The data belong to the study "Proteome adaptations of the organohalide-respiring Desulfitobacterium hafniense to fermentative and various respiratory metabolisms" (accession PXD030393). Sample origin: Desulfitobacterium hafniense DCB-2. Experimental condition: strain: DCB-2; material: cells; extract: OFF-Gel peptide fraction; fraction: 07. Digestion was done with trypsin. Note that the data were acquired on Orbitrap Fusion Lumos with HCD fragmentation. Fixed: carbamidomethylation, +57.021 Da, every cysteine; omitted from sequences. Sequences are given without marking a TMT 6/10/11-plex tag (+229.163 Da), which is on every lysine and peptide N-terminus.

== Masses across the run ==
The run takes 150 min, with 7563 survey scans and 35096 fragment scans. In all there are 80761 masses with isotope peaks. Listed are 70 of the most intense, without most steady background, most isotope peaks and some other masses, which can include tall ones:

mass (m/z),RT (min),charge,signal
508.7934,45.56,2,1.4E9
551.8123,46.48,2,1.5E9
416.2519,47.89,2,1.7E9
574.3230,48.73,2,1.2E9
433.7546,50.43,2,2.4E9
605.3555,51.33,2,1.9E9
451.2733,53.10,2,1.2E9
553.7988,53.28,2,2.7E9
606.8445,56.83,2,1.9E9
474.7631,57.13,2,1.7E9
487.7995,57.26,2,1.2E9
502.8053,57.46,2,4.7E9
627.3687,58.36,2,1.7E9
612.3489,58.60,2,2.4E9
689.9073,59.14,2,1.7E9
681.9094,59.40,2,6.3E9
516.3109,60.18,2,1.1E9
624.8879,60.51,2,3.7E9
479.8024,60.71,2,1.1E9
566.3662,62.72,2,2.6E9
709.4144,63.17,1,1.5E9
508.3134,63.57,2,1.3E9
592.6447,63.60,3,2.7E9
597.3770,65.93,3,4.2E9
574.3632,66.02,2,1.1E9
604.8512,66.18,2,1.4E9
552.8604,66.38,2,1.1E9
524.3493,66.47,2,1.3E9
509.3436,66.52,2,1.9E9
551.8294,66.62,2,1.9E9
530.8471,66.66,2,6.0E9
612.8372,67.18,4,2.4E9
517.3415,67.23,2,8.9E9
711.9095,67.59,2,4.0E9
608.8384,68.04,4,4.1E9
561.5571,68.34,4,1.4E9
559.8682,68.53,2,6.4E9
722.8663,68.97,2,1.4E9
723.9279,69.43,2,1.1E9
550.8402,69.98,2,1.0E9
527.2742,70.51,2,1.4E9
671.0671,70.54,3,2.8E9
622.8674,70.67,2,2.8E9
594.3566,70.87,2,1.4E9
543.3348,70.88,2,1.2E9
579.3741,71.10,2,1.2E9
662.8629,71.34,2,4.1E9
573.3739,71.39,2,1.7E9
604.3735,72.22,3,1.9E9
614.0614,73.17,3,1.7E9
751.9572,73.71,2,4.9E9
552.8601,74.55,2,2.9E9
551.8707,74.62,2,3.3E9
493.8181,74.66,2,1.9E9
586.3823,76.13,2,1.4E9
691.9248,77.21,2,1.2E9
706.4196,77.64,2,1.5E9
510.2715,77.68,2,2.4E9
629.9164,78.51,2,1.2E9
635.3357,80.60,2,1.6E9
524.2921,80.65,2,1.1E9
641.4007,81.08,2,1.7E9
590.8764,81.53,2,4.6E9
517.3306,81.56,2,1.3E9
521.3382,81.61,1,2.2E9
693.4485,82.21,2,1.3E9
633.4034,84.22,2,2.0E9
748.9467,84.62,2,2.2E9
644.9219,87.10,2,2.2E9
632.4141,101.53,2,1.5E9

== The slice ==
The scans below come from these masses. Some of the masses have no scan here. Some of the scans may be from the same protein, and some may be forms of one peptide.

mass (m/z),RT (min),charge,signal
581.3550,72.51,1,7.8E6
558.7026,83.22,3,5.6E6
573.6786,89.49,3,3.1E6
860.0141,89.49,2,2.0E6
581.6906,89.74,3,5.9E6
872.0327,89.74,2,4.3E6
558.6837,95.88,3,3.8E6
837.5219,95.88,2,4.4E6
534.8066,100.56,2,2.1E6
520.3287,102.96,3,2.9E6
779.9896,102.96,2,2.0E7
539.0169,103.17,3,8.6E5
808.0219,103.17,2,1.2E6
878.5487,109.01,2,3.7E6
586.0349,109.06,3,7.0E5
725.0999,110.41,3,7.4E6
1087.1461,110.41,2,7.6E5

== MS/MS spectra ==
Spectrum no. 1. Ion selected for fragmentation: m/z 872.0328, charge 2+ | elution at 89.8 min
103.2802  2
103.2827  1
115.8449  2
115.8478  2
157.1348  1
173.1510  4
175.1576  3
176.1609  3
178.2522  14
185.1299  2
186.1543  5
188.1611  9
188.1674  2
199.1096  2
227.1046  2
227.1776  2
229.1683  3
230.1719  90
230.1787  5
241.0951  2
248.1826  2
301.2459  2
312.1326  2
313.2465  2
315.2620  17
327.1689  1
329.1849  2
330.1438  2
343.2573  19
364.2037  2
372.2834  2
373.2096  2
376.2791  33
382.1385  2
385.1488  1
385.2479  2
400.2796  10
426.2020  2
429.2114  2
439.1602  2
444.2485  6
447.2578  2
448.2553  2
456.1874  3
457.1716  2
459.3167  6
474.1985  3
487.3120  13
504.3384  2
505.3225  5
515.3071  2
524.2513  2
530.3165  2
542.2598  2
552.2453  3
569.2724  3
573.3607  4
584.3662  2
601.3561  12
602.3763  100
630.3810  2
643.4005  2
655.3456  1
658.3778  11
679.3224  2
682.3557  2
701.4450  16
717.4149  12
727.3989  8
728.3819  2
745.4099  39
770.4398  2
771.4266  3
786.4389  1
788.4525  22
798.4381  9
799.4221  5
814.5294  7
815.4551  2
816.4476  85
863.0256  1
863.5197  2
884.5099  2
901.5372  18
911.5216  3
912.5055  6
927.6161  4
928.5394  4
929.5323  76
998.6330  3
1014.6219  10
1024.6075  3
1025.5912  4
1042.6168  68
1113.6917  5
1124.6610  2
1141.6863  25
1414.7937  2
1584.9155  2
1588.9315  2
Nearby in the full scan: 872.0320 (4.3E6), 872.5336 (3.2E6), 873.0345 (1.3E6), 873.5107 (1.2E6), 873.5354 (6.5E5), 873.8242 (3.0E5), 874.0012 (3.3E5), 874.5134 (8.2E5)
Potential peptides:
* LGSNGSAILVPEK: 0.99
Protein: Flagellar M-ring protein (Dhaf_4150, B8FTR6)
Ions assigned: 157.1348 (int. AI-28); 185.1299 (int. AI); 199.1096 (int. PE-28); 227.1046 (int. PE); 227.1776 (int. IL); 230.1719 (whole tag); 315.2620 (a1); 329.1849 (int. GSAI); 330.1438 (int. NGSA); 343.2573 (b1); 372.2834 (a2); 376.2791 (y1); 385.2479 (int. SAIL); 400.2796 (b2); 459.3167 (a3); 487.3120 (b3); 505.3225 (y2); 573.3607 (a4); 584.3662 (y3-18); 601.3561 (b4); 602.3763 (y3); 630.3810 (a5); 658.3778 (b5); 701.4450 (y4); 717.4149 (a6); 727.3989 (b6-18); 728.3819 (b6-17); 745.4099 (b6); 788.4525 (a7); 798.4381 (b7-18); 799.4221 (b7-17); 814.5294 (y5); 816.4476 (b7); 863.0256 (precursor-18^2); 863.5197 (precursor-17^2); 901.5372 (a8); 911.5216 (b8-18); 912.5055 (b8-17); 927.6161 (y6); 929.5323 (b8); 1014.6219 (a9); 1024.6075 (b9-18); 1025.5912 (b9-17); 1042.6168 (b9); 1113.6917 (a10); 1124.6610 (b10-17); 1141.6863 (b10)

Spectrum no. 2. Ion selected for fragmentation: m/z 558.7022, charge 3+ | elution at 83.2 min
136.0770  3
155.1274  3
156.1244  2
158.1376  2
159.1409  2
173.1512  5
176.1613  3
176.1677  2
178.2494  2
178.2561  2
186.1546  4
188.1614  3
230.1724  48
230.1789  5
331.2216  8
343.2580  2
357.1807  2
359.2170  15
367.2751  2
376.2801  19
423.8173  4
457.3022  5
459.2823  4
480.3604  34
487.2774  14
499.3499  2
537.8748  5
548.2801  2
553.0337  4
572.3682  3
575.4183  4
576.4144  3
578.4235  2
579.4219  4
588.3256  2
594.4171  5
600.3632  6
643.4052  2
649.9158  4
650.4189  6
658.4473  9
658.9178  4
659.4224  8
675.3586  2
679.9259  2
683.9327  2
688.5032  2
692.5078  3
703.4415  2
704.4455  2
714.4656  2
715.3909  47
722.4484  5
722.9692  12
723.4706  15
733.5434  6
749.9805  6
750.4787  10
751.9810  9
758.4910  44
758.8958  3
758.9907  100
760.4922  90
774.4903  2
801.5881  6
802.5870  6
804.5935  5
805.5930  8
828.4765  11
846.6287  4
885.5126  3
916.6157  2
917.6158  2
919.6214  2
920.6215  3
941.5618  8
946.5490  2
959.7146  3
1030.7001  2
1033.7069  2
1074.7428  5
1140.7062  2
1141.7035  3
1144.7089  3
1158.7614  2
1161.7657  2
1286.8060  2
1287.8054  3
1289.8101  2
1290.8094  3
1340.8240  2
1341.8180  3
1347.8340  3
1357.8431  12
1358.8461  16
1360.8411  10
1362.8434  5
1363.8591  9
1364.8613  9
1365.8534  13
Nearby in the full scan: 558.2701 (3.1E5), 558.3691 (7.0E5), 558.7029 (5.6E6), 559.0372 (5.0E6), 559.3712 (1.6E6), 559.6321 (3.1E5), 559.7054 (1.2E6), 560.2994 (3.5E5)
Potential peptides:
* EQLDLLKK: 0.99
Protein: ABC transporter substrate-binding protein (Dhaf_2828, B8FXD3)
Ions assigned: 230.1724 (whole tag); 331.2216 (a1); 357.1807 (int. QLD); 359.2170 (b1); 367.2751 (y2^2); 376.2801 (y1); 423.8173 (y3^2); 459.2823 (a2); 480.3604 (y4^2); 487.2774 (b2); 537.8748 (y5^2); 553.0337 (precursor-17^3); 572.3682 (a3); 594.4171 (y6^2); 600.3632 (b3); 649.9158 (b7^2); 650.4189 (b7^2 M+1); 658.4473 (y7^2); 715.3909 (b4); 733.5434 (y2); 828.4765 (b5); 846.6287 (y3); 941.5618 (b6); 959.7146 (y4); 1074.7428 (y5)

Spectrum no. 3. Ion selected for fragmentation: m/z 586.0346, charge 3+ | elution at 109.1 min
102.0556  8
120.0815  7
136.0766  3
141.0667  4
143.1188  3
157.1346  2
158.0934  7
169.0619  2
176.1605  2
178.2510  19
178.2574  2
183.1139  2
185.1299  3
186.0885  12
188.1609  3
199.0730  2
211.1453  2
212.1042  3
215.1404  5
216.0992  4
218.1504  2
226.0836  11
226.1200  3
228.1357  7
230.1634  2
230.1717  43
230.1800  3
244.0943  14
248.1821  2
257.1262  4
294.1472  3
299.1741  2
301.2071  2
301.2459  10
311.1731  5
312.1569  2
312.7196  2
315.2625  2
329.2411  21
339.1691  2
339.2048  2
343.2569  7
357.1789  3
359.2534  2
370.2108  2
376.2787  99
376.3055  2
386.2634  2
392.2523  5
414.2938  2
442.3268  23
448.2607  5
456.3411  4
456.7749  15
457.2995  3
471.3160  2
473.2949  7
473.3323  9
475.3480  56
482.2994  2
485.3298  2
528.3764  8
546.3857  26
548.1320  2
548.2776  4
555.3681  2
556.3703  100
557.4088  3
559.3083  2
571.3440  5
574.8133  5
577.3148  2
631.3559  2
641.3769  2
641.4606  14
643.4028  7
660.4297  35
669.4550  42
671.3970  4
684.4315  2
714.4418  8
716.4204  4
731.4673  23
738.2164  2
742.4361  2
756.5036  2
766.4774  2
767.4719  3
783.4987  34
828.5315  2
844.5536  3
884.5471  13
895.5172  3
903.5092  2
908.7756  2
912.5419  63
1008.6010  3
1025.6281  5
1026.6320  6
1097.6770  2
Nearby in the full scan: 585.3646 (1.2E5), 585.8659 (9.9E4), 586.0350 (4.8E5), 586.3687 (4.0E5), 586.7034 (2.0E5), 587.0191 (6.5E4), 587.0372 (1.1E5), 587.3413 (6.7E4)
Potential peptides:
* VLNINELANAVK: 0.99
Protein: PilT protein domain protein (Dhaf_0393, B8G1T7)
Ions assigned: 102.0556 (immonium E); 157.1346 (int. LA-28); 158.0934 (int. AN-28); 185.1299 (int. LA); 186.0885 (int. AN); 216.0992 (int. NE-28); 226.0836 (int. NE-18); 228.1357 (int. LN); 230.1717 (whole tag); 244.0943 (int. NE); 257.1262 (int. ANA); 299.1741 (int. LAN); 301.2459 (a1); 329.2411 (b1); 339.1691 (int. INE-18); 357.1789 (int. INE); 359.2534 (y1-17); 370.2108 (int. LANA); 376.2787 (y1); 442.3268 (b2); 475.3480 (y2); 528.3764 (a3); 546.3857 (y3); 556.3703 (b3); 641.4606 (a4); 643.4028 (y4-17); 660.4297 (y4); 669.4550 (b4); 714.4418 (y5-17); 731.4673 (y5); 766.4774 (b5-17); 783.4987 (b5); 844.5536 (y6); 884.5471 (a6); 895.5172 (b6-17); 912.5419 (b6); 1008.6010 (b7-17); 1025.6281 (b7); 1026.6320 (b7 M+1)

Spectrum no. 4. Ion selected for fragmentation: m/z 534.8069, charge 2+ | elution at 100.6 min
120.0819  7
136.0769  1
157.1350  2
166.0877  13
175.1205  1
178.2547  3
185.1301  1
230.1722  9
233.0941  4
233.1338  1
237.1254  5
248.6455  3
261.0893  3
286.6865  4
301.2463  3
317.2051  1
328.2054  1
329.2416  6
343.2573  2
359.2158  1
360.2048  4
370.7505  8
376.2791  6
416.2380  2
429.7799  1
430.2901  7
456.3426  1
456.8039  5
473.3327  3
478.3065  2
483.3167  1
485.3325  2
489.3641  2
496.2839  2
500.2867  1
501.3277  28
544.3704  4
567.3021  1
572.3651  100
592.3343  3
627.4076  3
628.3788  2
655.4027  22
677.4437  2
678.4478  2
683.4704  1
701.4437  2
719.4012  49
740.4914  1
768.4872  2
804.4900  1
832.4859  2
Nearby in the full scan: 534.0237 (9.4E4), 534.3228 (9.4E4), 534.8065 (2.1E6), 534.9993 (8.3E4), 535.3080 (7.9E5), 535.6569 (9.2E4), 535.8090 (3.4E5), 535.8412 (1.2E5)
Potential peptides:
* VTAAM[Oxidation]IAF: 0.99
Protein: Methyl-accepting chemotaxis sensory transducer (Dhaf_4040, B8FT34)
Ions assigned: 120.0819 (immonium F); 157.1350 (int. IA-28); 166.0877 (y1); 185.1301 (int. IA); 230.1722 (whole tag); 237.1254 (y2); 301.2463 (a1); 329.2416 (b1); 430.2901 (b2); 473.3327 (a3); 483.3167 (b3-18); 501.3277 (b3); 544.3704 (a4); 572.3651 (b4); 655.4027 (b5-64); 719.4012 (b5); 768.4872 (b6-64); 804.4900 (a6); 832.4859 (b6)

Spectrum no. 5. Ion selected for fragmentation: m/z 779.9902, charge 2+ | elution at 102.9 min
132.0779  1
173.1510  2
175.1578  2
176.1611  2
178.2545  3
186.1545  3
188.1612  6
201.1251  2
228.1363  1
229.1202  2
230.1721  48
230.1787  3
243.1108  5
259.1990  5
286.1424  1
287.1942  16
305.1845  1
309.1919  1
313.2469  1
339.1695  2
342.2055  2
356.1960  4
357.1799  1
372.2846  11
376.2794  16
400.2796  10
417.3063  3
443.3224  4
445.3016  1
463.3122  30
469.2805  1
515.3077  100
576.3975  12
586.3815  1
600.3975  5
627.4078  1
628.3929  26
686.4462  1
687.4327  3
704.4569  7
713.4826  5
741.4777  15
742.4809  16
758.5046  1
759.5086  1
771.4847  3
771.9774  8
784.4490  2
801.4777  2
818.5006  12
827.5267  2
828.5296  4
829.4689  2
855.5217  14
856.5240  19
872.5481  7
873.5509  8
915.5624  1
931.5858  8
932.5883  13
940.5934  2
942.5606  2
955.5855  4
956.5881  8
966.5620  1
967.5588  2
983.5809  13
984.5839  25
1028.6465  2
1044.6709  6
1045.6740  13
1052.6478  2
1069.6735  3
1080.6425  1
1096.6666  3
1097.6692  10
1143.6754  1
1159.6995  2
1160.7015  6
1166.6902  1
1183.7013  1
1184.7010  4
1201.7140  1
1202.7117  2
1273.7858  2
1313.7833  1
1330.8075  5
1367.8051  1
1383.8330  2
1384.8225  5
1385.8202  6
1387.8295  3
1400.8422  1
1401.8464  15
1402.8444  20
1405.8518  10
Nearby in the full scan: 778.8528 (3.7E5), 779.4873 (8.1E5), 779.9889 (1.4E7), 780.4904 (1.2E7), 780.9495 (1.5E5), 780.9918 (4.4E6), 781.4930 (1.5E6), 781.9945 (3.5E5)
Potential peptides:
* GLDILNQISK: 0.99
Protein: PilT protein domain protein (Dhaf_0393, B8G1T7)
Ions assigned: 201.1251 (int. IS); 228.1363 (int. LN); 229.1202 (int. LD); 230.1721 (whole tag); 243.1108 (int. NQ); 259.1990 (a1); 287.1942 (b1); 342.2055 (int. LDI); 356.1960 (int. LNQ); 372.2846 (a2); 376.2794 (y1); 400.2796 (b2); 445.3016 (y2-18); 463.3122 (y2); 469.2805 (int. ILNQ); 515.3077 (b3); 576.3975 (y3); 600.3975 (a4); 628.3929 (b4); 686.4462 (y4-18); 687.4327 (y4-17); 704.4569 (y4); 713.4826 (a5); 741.4777 (b5); 801.4777 (y5-17); 818.5006 (y5); 827.5267 (a6); 855.5217 (b6); 931.5858 (y6); 955.5855 (a7); 966.5620 (b7-17); 967.5588 (b7-17 M+1); 983.5809 (b7); 1044.6709 (y7); 1096.6666 (b8); 1159.6995 (y8); 1183.7013 (b9)

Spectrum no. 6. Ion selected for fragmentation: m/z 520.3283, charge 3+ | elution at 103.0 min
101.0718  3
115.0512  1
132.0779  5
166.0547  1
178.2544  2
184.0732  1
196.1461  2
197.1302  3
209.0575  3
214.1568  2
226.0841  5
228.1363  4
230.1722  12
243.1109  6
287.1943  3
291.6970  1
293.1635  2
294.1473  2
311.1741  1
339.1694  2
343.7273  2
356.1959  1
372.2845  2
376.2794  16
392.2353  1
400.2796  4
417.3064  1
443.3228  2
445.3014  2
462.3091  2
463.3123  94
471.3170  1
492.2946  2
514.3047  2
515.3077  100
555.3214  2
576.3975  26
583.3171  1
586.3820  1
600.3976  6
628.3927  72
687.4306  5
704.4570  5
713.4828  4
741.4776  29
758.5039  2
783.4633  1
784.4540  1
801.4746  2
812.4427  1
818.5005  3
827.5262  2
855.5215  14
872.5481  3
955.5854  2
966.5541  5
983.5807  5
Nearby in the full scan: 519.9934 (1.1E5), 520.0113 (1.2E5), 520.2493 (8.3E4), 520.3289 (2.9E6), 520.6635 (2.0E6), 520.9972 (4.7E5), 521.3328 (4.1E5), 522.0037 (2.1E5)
Same neutral mass as scan 5, in a different charge state and at about the same time. Recurring here: scan 5's b5, b6, b7, y1, y2, y3, y4 and y5.
Potential peptides:
* GLDILNQISK: 0.99
Protein: PilT protein domain protein (Dhaf_0393, B8G1T7)
Ions assigned: 101.0718 (immonium Q); 228.1363 (int. LN); 230.1722 (whole tag); 243.1109 (int. NQ); 287.1943 (b1); 343.7273 (y4-18^2); 356.1959 (int. LNQ); 372.2845 (a2); 376.2794 (y1); 400.2796 (b2); 445.3014 (y2-18); 463.3123 (y2); 515.3077 (b3); 576.3975 (y3); 600.3976 (a4); 628.3927 (b4); 687.4306 (y4-17); 704.4570 (y4); 713.4828 (a5); 741.4776 (b5); 801.4746 (y5-17); 818.5005 (y5); 827.5262 (a6); 855.5215 (b6); 955.5854 (a7); 966.5541 (b7-17); 983.5807 (b7)

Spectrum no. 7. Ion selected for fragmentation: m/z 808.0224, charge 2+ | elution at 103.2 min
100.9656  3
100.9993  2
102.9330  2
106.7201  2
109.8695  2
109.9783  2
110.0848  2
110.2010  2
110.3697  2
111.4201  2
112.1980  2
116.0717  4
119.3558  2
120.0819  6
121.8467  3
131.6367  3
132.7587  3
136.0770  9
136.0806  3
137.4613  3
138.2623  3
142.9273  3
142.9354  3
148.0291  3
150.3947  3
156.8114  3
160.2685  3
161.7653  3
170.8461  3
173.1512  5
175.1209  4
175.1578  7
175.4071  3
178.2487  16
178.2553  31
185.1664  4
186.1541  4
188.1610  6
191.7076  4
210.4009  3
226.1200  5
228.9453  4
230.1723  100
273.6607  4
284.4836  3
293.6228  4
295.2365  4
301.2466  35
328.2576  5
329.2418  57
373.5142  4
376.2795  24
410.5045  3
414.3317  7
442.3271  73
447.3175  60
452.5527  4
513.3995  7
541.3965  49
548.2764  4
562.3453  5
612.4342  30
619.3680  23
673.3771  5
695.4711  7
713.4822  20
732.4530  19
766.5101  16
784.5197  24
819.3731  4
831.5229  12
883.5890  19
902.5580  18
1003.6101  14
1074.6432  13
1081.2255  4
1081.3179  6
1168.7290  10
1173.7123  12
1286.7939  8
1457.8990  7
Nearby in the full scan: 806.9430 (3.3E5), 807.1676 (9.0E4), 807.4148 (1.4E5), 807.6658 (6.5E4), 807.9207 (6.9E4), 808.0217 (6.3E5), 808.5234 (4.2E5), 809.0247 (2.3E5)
Potential peptides:
* VLVATAVLGDAK: 0.99
Protein: Nickel import system ATP-binding protein NikD (Dhaf_1274, B8G213)
Ions assigned: 230.1723 (whole tag); 301.2466 (a1); 329.2418 (b1); 376.2795 (y1); 414.3317 (a2); 442.3271 (b2); 447.3175 (y2); 513.3995 (a3); 541.3965 (b3); 562.3453 (y3); 612.4342 (b4); 619.3680 (y4); 695.4711 (b5-18); 713.4822 (b5); 732.4530 (y5); 766.5101 (b6-18); 784.5197 (b6); 831.5229 (y6); 883.5890 (b7); 902.5580 (y7); 1003.6101 (y8); 1074.6432 (y9); 1168.7290 (b10); 1173.7123 (y10); 1286.7939 (y11)

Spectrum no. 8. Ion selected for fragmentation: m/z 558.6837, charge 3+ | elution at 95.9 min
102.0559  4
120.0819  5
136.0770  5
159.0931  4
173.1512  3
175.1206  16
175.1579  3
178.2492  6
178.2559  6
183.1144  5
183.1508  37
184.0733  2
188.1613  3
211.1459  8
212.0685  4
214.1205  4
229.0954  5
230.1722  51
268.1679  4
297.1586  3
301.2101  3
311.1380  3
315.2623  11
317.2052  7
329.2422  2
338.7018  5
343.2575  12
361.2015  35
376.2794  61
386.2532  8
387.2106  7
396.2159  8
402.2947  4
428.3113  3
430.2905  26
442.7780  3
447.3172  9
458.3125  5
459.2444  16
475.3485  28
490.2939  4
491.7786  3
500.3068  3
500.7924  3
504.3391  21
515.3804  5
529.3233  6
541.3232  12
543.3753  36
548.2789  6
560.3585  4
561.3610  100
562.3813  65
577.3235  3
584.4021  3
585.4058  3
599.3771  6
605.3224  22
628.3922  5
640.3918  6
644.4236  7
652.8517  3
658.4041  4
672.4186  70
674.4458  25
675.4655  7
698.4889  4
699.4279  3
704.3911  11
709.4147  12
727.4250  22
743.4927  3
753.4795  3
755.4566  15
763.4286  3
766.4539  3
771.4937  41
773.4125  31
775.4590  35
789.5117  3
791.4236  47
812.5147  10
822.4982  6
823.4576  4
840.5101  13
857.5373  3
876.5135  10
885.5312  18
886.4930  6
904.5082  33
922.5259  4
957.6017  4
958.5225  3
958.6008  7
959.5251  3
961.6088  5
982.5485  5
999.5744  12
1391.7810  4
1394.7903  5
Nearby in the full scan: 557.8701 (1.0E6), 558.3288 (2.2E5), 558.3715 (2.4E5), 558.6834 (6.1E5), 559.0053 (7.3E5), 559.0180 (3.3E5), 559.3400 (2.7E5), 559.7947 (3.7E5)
Potential peptides:
* SLLEVNNLSVK: 0.99
Protein: Nickel import system ATP-binding protein NikD (Dhaf_1274, B8G213)
Ions assigned: 102.0559 (immonium E); 230.1722 (whole tag); 317.2052 (b1); 376.2794 (y1); 386.2532 (y5-18^2); 402.2947 (a2); 430.2905 (b2); 475.3485 (y2); 515.3804 (a3); 543.3753 (b3); 562.3813 (y3); 644.4236 (a4); 672.4186 (b4); 675.4655 (y4); 743.4927 (a5); 753.4795 (b5-18); 771.4937 (b5); 789.5117 (y5); 857.5373 (a6); 885.5312 (b6); 982.5485 (b7-17); 999.5744 (b7)

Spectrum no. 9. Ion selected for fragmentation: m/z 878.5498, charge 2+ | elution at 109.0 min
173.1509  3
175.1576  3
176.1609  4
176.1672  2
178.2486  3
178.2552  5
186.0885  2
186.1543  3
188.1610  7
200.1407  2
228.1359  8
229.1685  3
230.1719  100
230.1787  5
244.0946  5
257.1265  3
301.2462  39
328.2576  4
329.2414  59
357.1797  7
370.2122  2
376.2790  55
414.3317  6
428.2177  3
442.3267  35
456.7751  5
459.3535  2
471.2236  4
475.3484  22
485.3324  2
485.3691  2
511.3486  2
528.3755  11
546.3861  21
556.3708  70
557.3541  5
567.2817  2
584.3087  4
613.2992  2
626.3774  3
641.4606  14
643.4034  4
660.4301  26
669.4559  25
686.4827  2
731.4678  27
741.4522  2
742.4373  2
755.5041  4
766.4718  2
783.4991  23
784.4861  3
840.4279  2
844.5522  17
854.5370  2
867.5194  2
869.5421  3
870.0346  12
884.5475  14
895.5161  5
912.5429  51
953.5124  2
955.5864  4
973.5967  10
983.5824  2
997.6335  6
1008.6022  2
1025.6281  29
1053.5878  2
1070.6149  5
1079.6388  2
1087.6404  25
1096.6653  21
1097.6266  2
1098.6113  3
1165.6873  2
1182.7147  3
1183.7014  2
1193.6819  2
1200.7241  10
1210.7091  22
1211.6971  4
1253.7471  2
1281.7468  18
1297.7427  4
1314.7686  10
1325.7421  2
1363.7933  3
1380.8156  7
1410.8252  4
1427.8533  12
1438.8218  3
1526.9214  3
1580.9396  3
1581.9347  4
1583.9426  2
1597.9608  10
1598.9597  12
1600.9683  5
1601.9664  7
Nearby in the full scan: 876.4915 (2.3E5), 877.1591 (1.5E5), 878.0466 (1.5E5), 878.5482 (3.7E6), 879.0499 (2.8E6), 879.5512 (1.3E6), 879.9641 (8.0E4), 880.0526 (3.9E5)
The same neutral mass as scan 3, in a different charge state and at about the same time. Shared peaks include that scan's b6, b7, y1, y2, y3, y4, y5 and y6.
Potential peptides:
* VLNINELANAVK: 0.99
Protein: PilT protein domain protein (Dhaf_0393, B8G1T7)
Ions assigned: 186.0885 (int. AN); 200.1407 (int. LN-28); 228.1359 (int. LN); 230.1719 (whole tag); 244.0946 (int. NE); 257.1265 (int. ANA); 301.2462 (a1); 329.2414 (b1); 357.1797 (int. INE); 370.2122 (int. LANA); 376.2790 (y1); 414.3317 (a2); 428.2177 (int. NELA); 442.3267 (b2); 471.2236 (int. NINE); 475.3484 (y2); 528.3755 (a3); 546.3861 (y3); 556.3708 (b3); 641.4606 (a4); 643.4034 (y4-17); 660.4301 (y4); 669.4559 (b4); 731.4678 (y5); 755.5041 (a5); 766.4718 (b5-17); 783.4991 (b5); 844.5522 (y6); 869.5421 (precursor-18^2); 870.0346 (precursor-17^2); 884.5475 (a6); 895.5161 (b6-17); 912.5429 (b6); 955.5864 (y7-18); 973.5967 (y7); 997.6335 (a7); 1008.6022 (b7-17); 1025.6281 (b7); 1070.6149 (y8-17); 1079.6388 (b8-17); 1087.6404 (y8); 1096.6653 (b8); 1182.7147 (y9-18); 1183.7014 (y9-17); 1193.6819 (b9-17); 1200.7241 (y9); 1210.7091 (b9); 1253.7471 (a10); 1281.7468 (b10); 1297.7427 (y10-17); 1314.7686 (y10); 1363.7933 (b11-17); 1380.8156 (b11); 1410.8252 (y11-17); 1427.8533 (y11)

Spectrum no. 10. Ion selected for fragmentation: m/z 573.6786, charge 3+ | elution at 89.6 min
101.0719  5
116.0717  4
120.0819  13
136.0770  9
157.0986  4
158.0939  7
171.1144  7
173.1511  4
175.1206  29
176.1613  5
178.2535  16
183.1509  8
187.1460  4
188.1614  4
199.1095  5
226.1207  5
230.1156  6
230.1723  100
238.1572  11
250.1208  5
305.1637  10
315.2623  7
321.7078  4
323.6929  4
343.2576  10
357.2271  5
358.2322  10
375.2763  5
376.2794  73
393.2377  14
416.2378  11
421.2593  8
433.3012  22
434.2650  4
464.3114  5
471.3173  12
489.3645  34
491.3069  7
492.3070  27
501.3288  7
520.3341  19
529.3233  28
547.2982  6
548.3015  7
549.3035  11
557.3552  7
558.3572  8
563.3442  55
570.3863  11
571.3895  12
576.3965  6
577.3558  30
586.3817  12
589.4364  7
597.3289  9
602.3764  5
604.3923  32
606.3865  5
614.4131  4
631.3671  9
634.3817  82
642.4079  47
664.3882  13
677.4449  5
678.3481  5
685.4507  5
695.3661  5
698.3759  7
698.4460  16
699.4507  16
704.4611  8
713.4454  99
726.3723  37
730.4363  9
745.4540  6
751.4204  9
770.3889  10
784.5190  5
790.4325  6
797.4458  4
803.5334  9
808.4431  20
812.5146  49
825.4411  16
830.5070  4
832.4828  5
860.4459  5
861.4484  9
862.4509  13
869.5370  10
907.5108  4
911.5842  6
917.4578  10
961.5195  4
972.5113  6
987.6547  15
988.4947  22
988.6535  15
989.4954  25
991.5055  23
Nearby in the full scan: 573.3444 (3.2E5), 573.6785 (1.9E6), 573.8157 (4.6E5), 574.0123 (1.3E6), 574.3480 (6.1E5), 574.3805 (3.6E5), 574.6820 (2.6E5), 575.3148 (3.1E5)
Potential peptides:
* GEILAVVGSSGSGK: 0.99
Protein: Nickel import system ATP-binding protein NikD (Dhaf_1274, B8G213)
Ions assigned: 230.1723 (whole tag); 323.6929 (y5-18^2); 376.2794 (y1); 416.2378 (b2); 433.3012 (y2); 501.3288 (a3); 520.3341 (y3); 529.3233 (b3); 577.3558 (y4); 614.4131 (a4); 642.4079 (b4); 664.3882 (y5); 685.4507 (a5); 713.4454 (b5); 751.4204 (y6); 784.5190 (a6); 790.4325 (y7-18); 808.4431 (y7); 812.5146 (b6); 907.5108 (y8); 911.5842 (b7)
Likely co-fragmented peptide: FGYEVFR, 2+, precursor 573.82. Ions: 175.1206 (y1); 421.2593 (y3); 434.2650 (b2); 597.3289 (b3); 726.3723 (b4); 770.3889 (y6); 825.4411 (b5); 972.5113 (b6)

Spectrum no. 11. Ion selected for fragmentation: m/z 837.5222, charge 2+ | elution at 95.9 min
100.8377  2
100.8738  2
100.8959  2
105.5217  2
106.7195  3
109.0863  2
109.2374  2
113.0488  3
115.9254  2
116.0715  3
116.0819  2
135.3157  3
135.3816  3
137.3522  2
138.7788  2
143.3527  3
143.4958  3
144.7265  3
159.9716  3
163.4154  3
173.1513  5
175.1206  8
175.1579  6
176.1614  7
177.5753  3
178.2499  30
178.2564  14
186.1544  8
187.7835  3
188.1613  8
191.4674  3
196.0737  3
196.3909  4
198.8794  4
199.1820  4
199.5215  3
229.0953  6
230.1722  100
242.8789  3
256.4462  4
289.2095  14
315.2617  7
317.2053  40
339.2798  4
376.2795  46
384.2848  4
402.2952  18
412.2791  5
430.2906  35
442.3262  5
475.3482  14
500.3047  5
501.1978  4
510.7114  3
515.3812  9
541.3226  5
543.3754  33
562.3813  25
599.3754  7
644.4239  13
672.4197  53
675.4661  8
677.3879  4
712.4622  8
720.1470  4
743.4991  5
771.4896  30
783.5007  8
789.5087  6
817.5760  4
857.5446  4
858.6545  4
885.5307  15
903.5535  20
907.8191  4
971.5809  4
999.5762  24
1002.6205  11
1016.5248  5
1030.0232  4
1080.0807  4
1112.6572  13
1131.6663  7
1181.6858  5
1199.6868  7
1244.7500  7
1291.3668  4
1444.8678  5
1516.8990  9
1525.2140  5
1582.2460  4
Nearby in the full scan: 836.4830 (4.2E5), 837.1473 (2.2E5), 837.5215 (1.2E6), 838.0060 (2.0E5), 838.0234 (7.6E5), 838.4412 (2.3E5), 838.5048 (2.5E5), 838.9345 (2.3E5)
The same neutral mass as scan 8, at another charge and at about the same time. The peaks in common include that scan's b5, b6, b7, y1, y2, y3, y4 and y5.
Potential peptides:
* SLLEVNNLSVK: 0.99
Protein: Nickel import system ATP-binding protein NikD (Dhaf_1274, B8G213)
Ions assigned: 229.0953 (int. NN); 230.1722 (whole tag); 289.2095 (a1); 317.2053 (b1); 376.2795 (y1); 402.2952 (a2); 412.2791 (b2-18); 430.2906 (b2); 475.3482 (y2); 515.3812 (a3); 543.3754 (b3); 562.3813 (y3); 644.4239 (a4); 672.4197 (b4); 675.4661 (y4); 771.4896 (b5); 789.5087 (y5); 885.5307 (b6); 903.5535 (y6); 971.5809 (a7); 999.5762 (b7); 1002.6205 (y7); 1112.6572 (b8); 1131.6663 (y8); 1181.6858 (b9-18); 1199.6868 (b9); 1244.7500 (y9)

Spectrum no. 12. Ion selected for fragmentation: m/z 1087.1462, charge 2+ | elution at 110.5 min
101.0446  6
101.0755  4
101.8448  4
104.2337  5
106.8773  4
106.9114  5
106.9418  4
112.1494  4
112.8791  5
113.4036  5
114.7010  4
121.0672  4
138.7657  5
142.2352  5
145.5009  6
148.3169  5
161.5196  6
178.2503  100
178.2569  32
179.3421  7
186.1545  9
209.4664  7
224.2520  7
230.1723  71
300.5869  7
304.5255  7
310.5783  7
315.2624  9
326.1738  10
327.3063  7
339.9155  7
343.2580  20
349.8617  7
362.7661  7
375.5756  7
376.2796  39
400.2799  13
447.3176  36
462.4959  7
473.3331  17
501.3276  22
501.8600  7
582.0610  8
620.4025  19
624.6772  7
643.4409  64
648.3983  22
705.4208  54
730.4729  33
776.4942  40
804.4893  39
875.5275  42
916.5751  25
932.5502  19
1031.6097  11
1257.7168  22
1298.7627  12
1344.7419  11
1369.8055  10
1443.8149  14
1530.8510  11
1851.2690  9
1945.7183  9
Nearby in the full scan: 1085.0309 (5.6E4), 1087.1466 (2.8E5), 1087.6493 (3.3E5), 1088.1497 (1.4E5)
Potential peptides:
* LGTFGVAGPLDSVSPVAK: 0.99
Protein: Methyl-accepting chemotaxis sensory transducer (Dhaf_4040, B8FT34)
Ions assigned: 230.1723 (whole tag); 315.2624 (a1); 326.1738 (int. PLD); 343.2580 (b1); 376.2796 (y1); 400.2799 (b2); 447.3176 (y2); 473.3331 (a3); 501.3276 (b3); 620.4025 (a4); 643.4409 (y4); 648.3983 (b4); 705.4208 (b5); 730.4729 (y5); 776.4942 (a6); 804.4893 (b6); 875.5275 (b7); 916.5751 (y7); 932.5502 (b8); 1031.6097 (y8); 1257.7168 (b11); 1298.7627 (y11); 1344.7419 (b12); 1369.8055 (y12); 1443.8149 (b13); 1530.8510 (b14)

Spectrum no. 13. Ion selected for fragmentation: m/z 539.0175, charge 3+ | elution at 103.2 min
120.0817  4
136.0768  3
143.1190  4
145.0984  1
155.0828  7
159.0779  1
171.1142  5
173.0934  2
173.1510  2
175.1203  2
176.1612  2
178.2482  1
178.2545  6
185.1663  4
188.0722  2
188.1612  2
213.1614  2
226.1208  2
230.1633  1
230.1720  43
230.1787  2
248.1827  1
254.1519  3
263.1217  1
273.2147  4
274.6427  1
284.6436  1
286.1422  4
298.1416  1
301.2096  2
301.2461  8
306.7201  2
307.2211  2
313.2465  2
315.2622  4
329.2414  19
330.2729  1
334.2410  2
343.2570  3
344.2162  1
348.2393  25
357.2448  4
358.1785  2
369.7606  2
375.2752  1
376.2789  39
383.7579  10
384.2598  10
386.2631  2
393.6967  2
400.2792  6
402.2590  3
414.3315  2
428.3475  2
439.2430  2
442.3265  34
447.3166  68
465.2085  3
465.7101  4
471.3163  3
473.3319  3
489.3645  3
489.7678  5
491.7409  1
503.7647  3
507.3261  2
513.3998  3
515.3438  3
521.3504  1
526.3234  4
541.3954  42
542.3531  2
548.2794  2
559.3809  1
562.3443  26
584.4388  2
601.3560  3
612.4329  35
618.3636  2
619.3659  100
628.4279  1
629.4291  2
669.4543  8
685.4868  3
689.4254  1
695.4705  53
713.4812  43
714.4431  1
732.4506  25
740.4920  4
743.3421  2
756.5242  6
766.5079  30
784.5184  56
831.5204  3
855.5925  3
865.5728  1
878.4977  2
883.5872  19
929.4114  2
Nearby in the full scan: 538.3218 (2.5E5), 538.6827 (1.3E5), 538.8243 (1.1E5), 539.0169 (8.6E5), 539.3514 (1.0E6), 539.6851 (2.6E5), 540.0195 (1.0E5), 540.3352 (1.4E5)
Same neutral mass as scan 7, in a different charge state and at about the same time. The peaks in common include that scan's b6, b7, y1, y2, y3, y4, y5 and y6.
Potential peptides:
* VLVATAVLGDAK: 0.99
Protein: Nickel import system ATP-binding protein NikD (Dhaf_1274, B8G213)
Ions assigned: 143.1190 (int. VA-28); 145.0984 (int. AT-28); 155.0828 (int. AT-18); 171.1142 (int. VA); 173.0934 (int. AT); 185.1663 (int. LV-28); 213.1614 (int. LV); 230.1720 (whole tag); 286.1422 (int. LGD); 301.2461 (a1); 329.2414 (b1); 376.2789 (y1); 414.3315 (a2); 442.3265 (b2); 447.3166 (y2); 513.3998 (a3); 541.3954 (b3); 562.3443 (y3); 584.4388 (a4); 601.3560 (y4-18); 612.4329 (b4); 619.3659 (y4); 685.4868 (a5); 695.4705 (b5-18); 713.4812 (b5); 714.4431 (y5-18); 732.4506 (y5); 756.5242 (a6); 766.5079 (b6-18); 784.5184 (b6); 831.5204 (y6); 855.5925 (a7); 865.5728 (b7-18); 883.5872 (b7)

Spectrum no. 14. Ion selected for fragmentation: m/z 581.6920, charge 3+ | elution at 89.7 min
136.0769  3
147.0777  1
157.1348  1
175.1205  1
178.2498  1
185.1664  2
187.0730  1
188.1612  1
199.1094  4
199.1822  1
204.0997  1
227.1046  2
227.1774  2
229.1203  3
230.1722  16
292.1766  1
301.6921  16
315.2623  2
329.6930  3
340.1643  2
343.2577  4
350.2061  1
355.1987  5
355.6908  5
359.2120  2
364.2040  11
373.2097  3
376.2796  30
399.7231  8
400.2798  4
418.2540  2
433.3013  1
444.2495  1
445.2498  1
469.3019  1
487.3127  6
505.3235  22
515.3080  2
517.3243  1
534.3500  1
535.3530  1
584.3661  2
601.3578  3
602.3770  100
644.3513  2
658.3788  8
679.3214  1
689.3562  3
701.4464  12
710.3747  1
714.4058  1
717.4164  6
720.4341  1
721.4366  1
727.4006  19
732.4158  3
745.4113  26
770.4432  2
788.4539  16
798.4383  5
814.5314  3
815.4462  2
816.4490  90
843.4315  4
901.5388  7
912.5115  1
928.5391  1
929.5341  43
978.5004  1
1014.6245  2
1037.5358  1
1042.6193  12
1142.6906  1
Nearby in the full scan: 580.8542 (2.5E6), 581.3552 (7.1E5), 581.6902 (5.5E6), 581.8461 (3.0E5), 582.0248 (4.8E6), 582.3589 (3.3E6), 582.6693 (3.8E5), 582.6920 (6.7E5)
Same neutral mass as scan 1, at another charge and at about the same time. Shared peaks include scan 1's b7, b8, b9, y1, y2, y3, y4 and y5.
Potential peptides:
* LGSNGSAILVPEK: 0.99
Protein: Flagellar M-ring protein (Dhaf_4150, B8FTR6)
Ions assigned: 199.1094 (int. PE-28); 199.1822 (int. IL-28); 227.1046 (int. PE); 227.1774 (int. IL); 230.1722 (whole tag); 301.6921 (y3^2); 315.2623 (a1); 343.2577 (b1); 376.2796 (y1); 400.2798 (b2); 469.3019 (b3-18); 487.3127 (b3); 505.3235 (y2); 584.3661 (y3-18); 601.3578 (b4); 602.3770 (y3); 658.3788 (b5); 701.4464 (y4); 717.4164 (a6); 727.4006 (b6-18); 745.4113 (b6); 788.4539 (a7); 798.4383 (b7-18); 814.5314 (y5); 816.4490 (b7); 901.5388 (a8); 912.5115 (b8-17); 929.5341 (b8); 1014.6245 (a9); 1042.6193 (b9)

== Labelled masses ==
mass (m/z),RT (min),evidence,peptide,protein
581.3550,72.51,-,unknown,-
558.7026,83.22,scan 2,EQLDLLKK,ABC transporter substrate-binding protein (B8FXD3)
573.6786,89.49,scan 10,GEILAVVGSSGSGK,Nickel import system ATP-binding protein NikD (B8G213)
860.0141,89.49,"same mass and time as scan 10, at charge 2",GEILAVVGSSGSGK,Nickel import system ATP-binding protein NikD (B8G213)
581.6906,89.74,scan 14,LGSNGSAILVPEK,Flagellar M-ring protein (B8FTR6)
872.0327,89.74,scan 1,LGSNGSAILVPEK,Flagellar M-ring protein (B8FTR6)
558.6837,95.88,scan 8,SLLEVNNLSVK,Nickel import system ATP-binding protein NikD (B8G213)
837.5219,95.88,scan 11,SLLEVNNLSVK,Nickel import system ATP-binding protein NikD (B8G213)
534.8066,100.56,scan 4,VTAAM[Oxidation]IAF,Methyl-accepting chemotaxis sensory transducer (B8FT34)
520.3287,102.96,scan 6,GLDILNQISK,PilT protein domain protein (B8G1T7)
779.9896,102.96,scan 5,GLDILNQISK,PilT protein domain protein (B8G1T7)
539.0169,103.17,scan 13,VLVATAVLGDAK,Nickel import system ATP-binding protein NikD (B8G213)
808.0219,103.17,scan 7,VLVATAVLGDAK,Nickel import system ATP-binding protein NikD (B8G213)
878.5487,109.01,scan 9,VLNINELANAVK,PilT protein domain protein (B8G1T7)
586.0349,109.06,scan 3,VLNINELANAVK,PilT protein domain protein (B8G1T7)
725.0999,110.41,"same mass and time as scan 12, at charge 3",LGTFGVAGPLDSVSPVAK,Methyl-accepting chemotaxis sensory transducer (B8FT34)
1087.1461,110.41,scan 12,LGTFGVAGPLDSVSPVAK,Methyl-accepting chemotaxis sensory transducer (B8FT34)

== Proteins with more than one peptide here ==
- Scans 3, 5, 6 and 9: 2 peptides of PilT protein domain protein (Dhaf_0393, B8G1T7). These scans cover residues 228-237 and 290-301 of its 388 residues.
- Scans 4 and 12: 2 peptides of Methyl-accepting chemotaxis sensory transducer (Dhaf_4040, B8FT34). These scans cover residues 88-113 of its 285 residues.
- Scans 7, 8, 10, 11 and 13: 3 peptides of Nickel import system ATP-binding protein NikD (Dhaf_1274, B8G213). These scans cover residues 2-12, 38-51 and 151-162 of its 303 residues.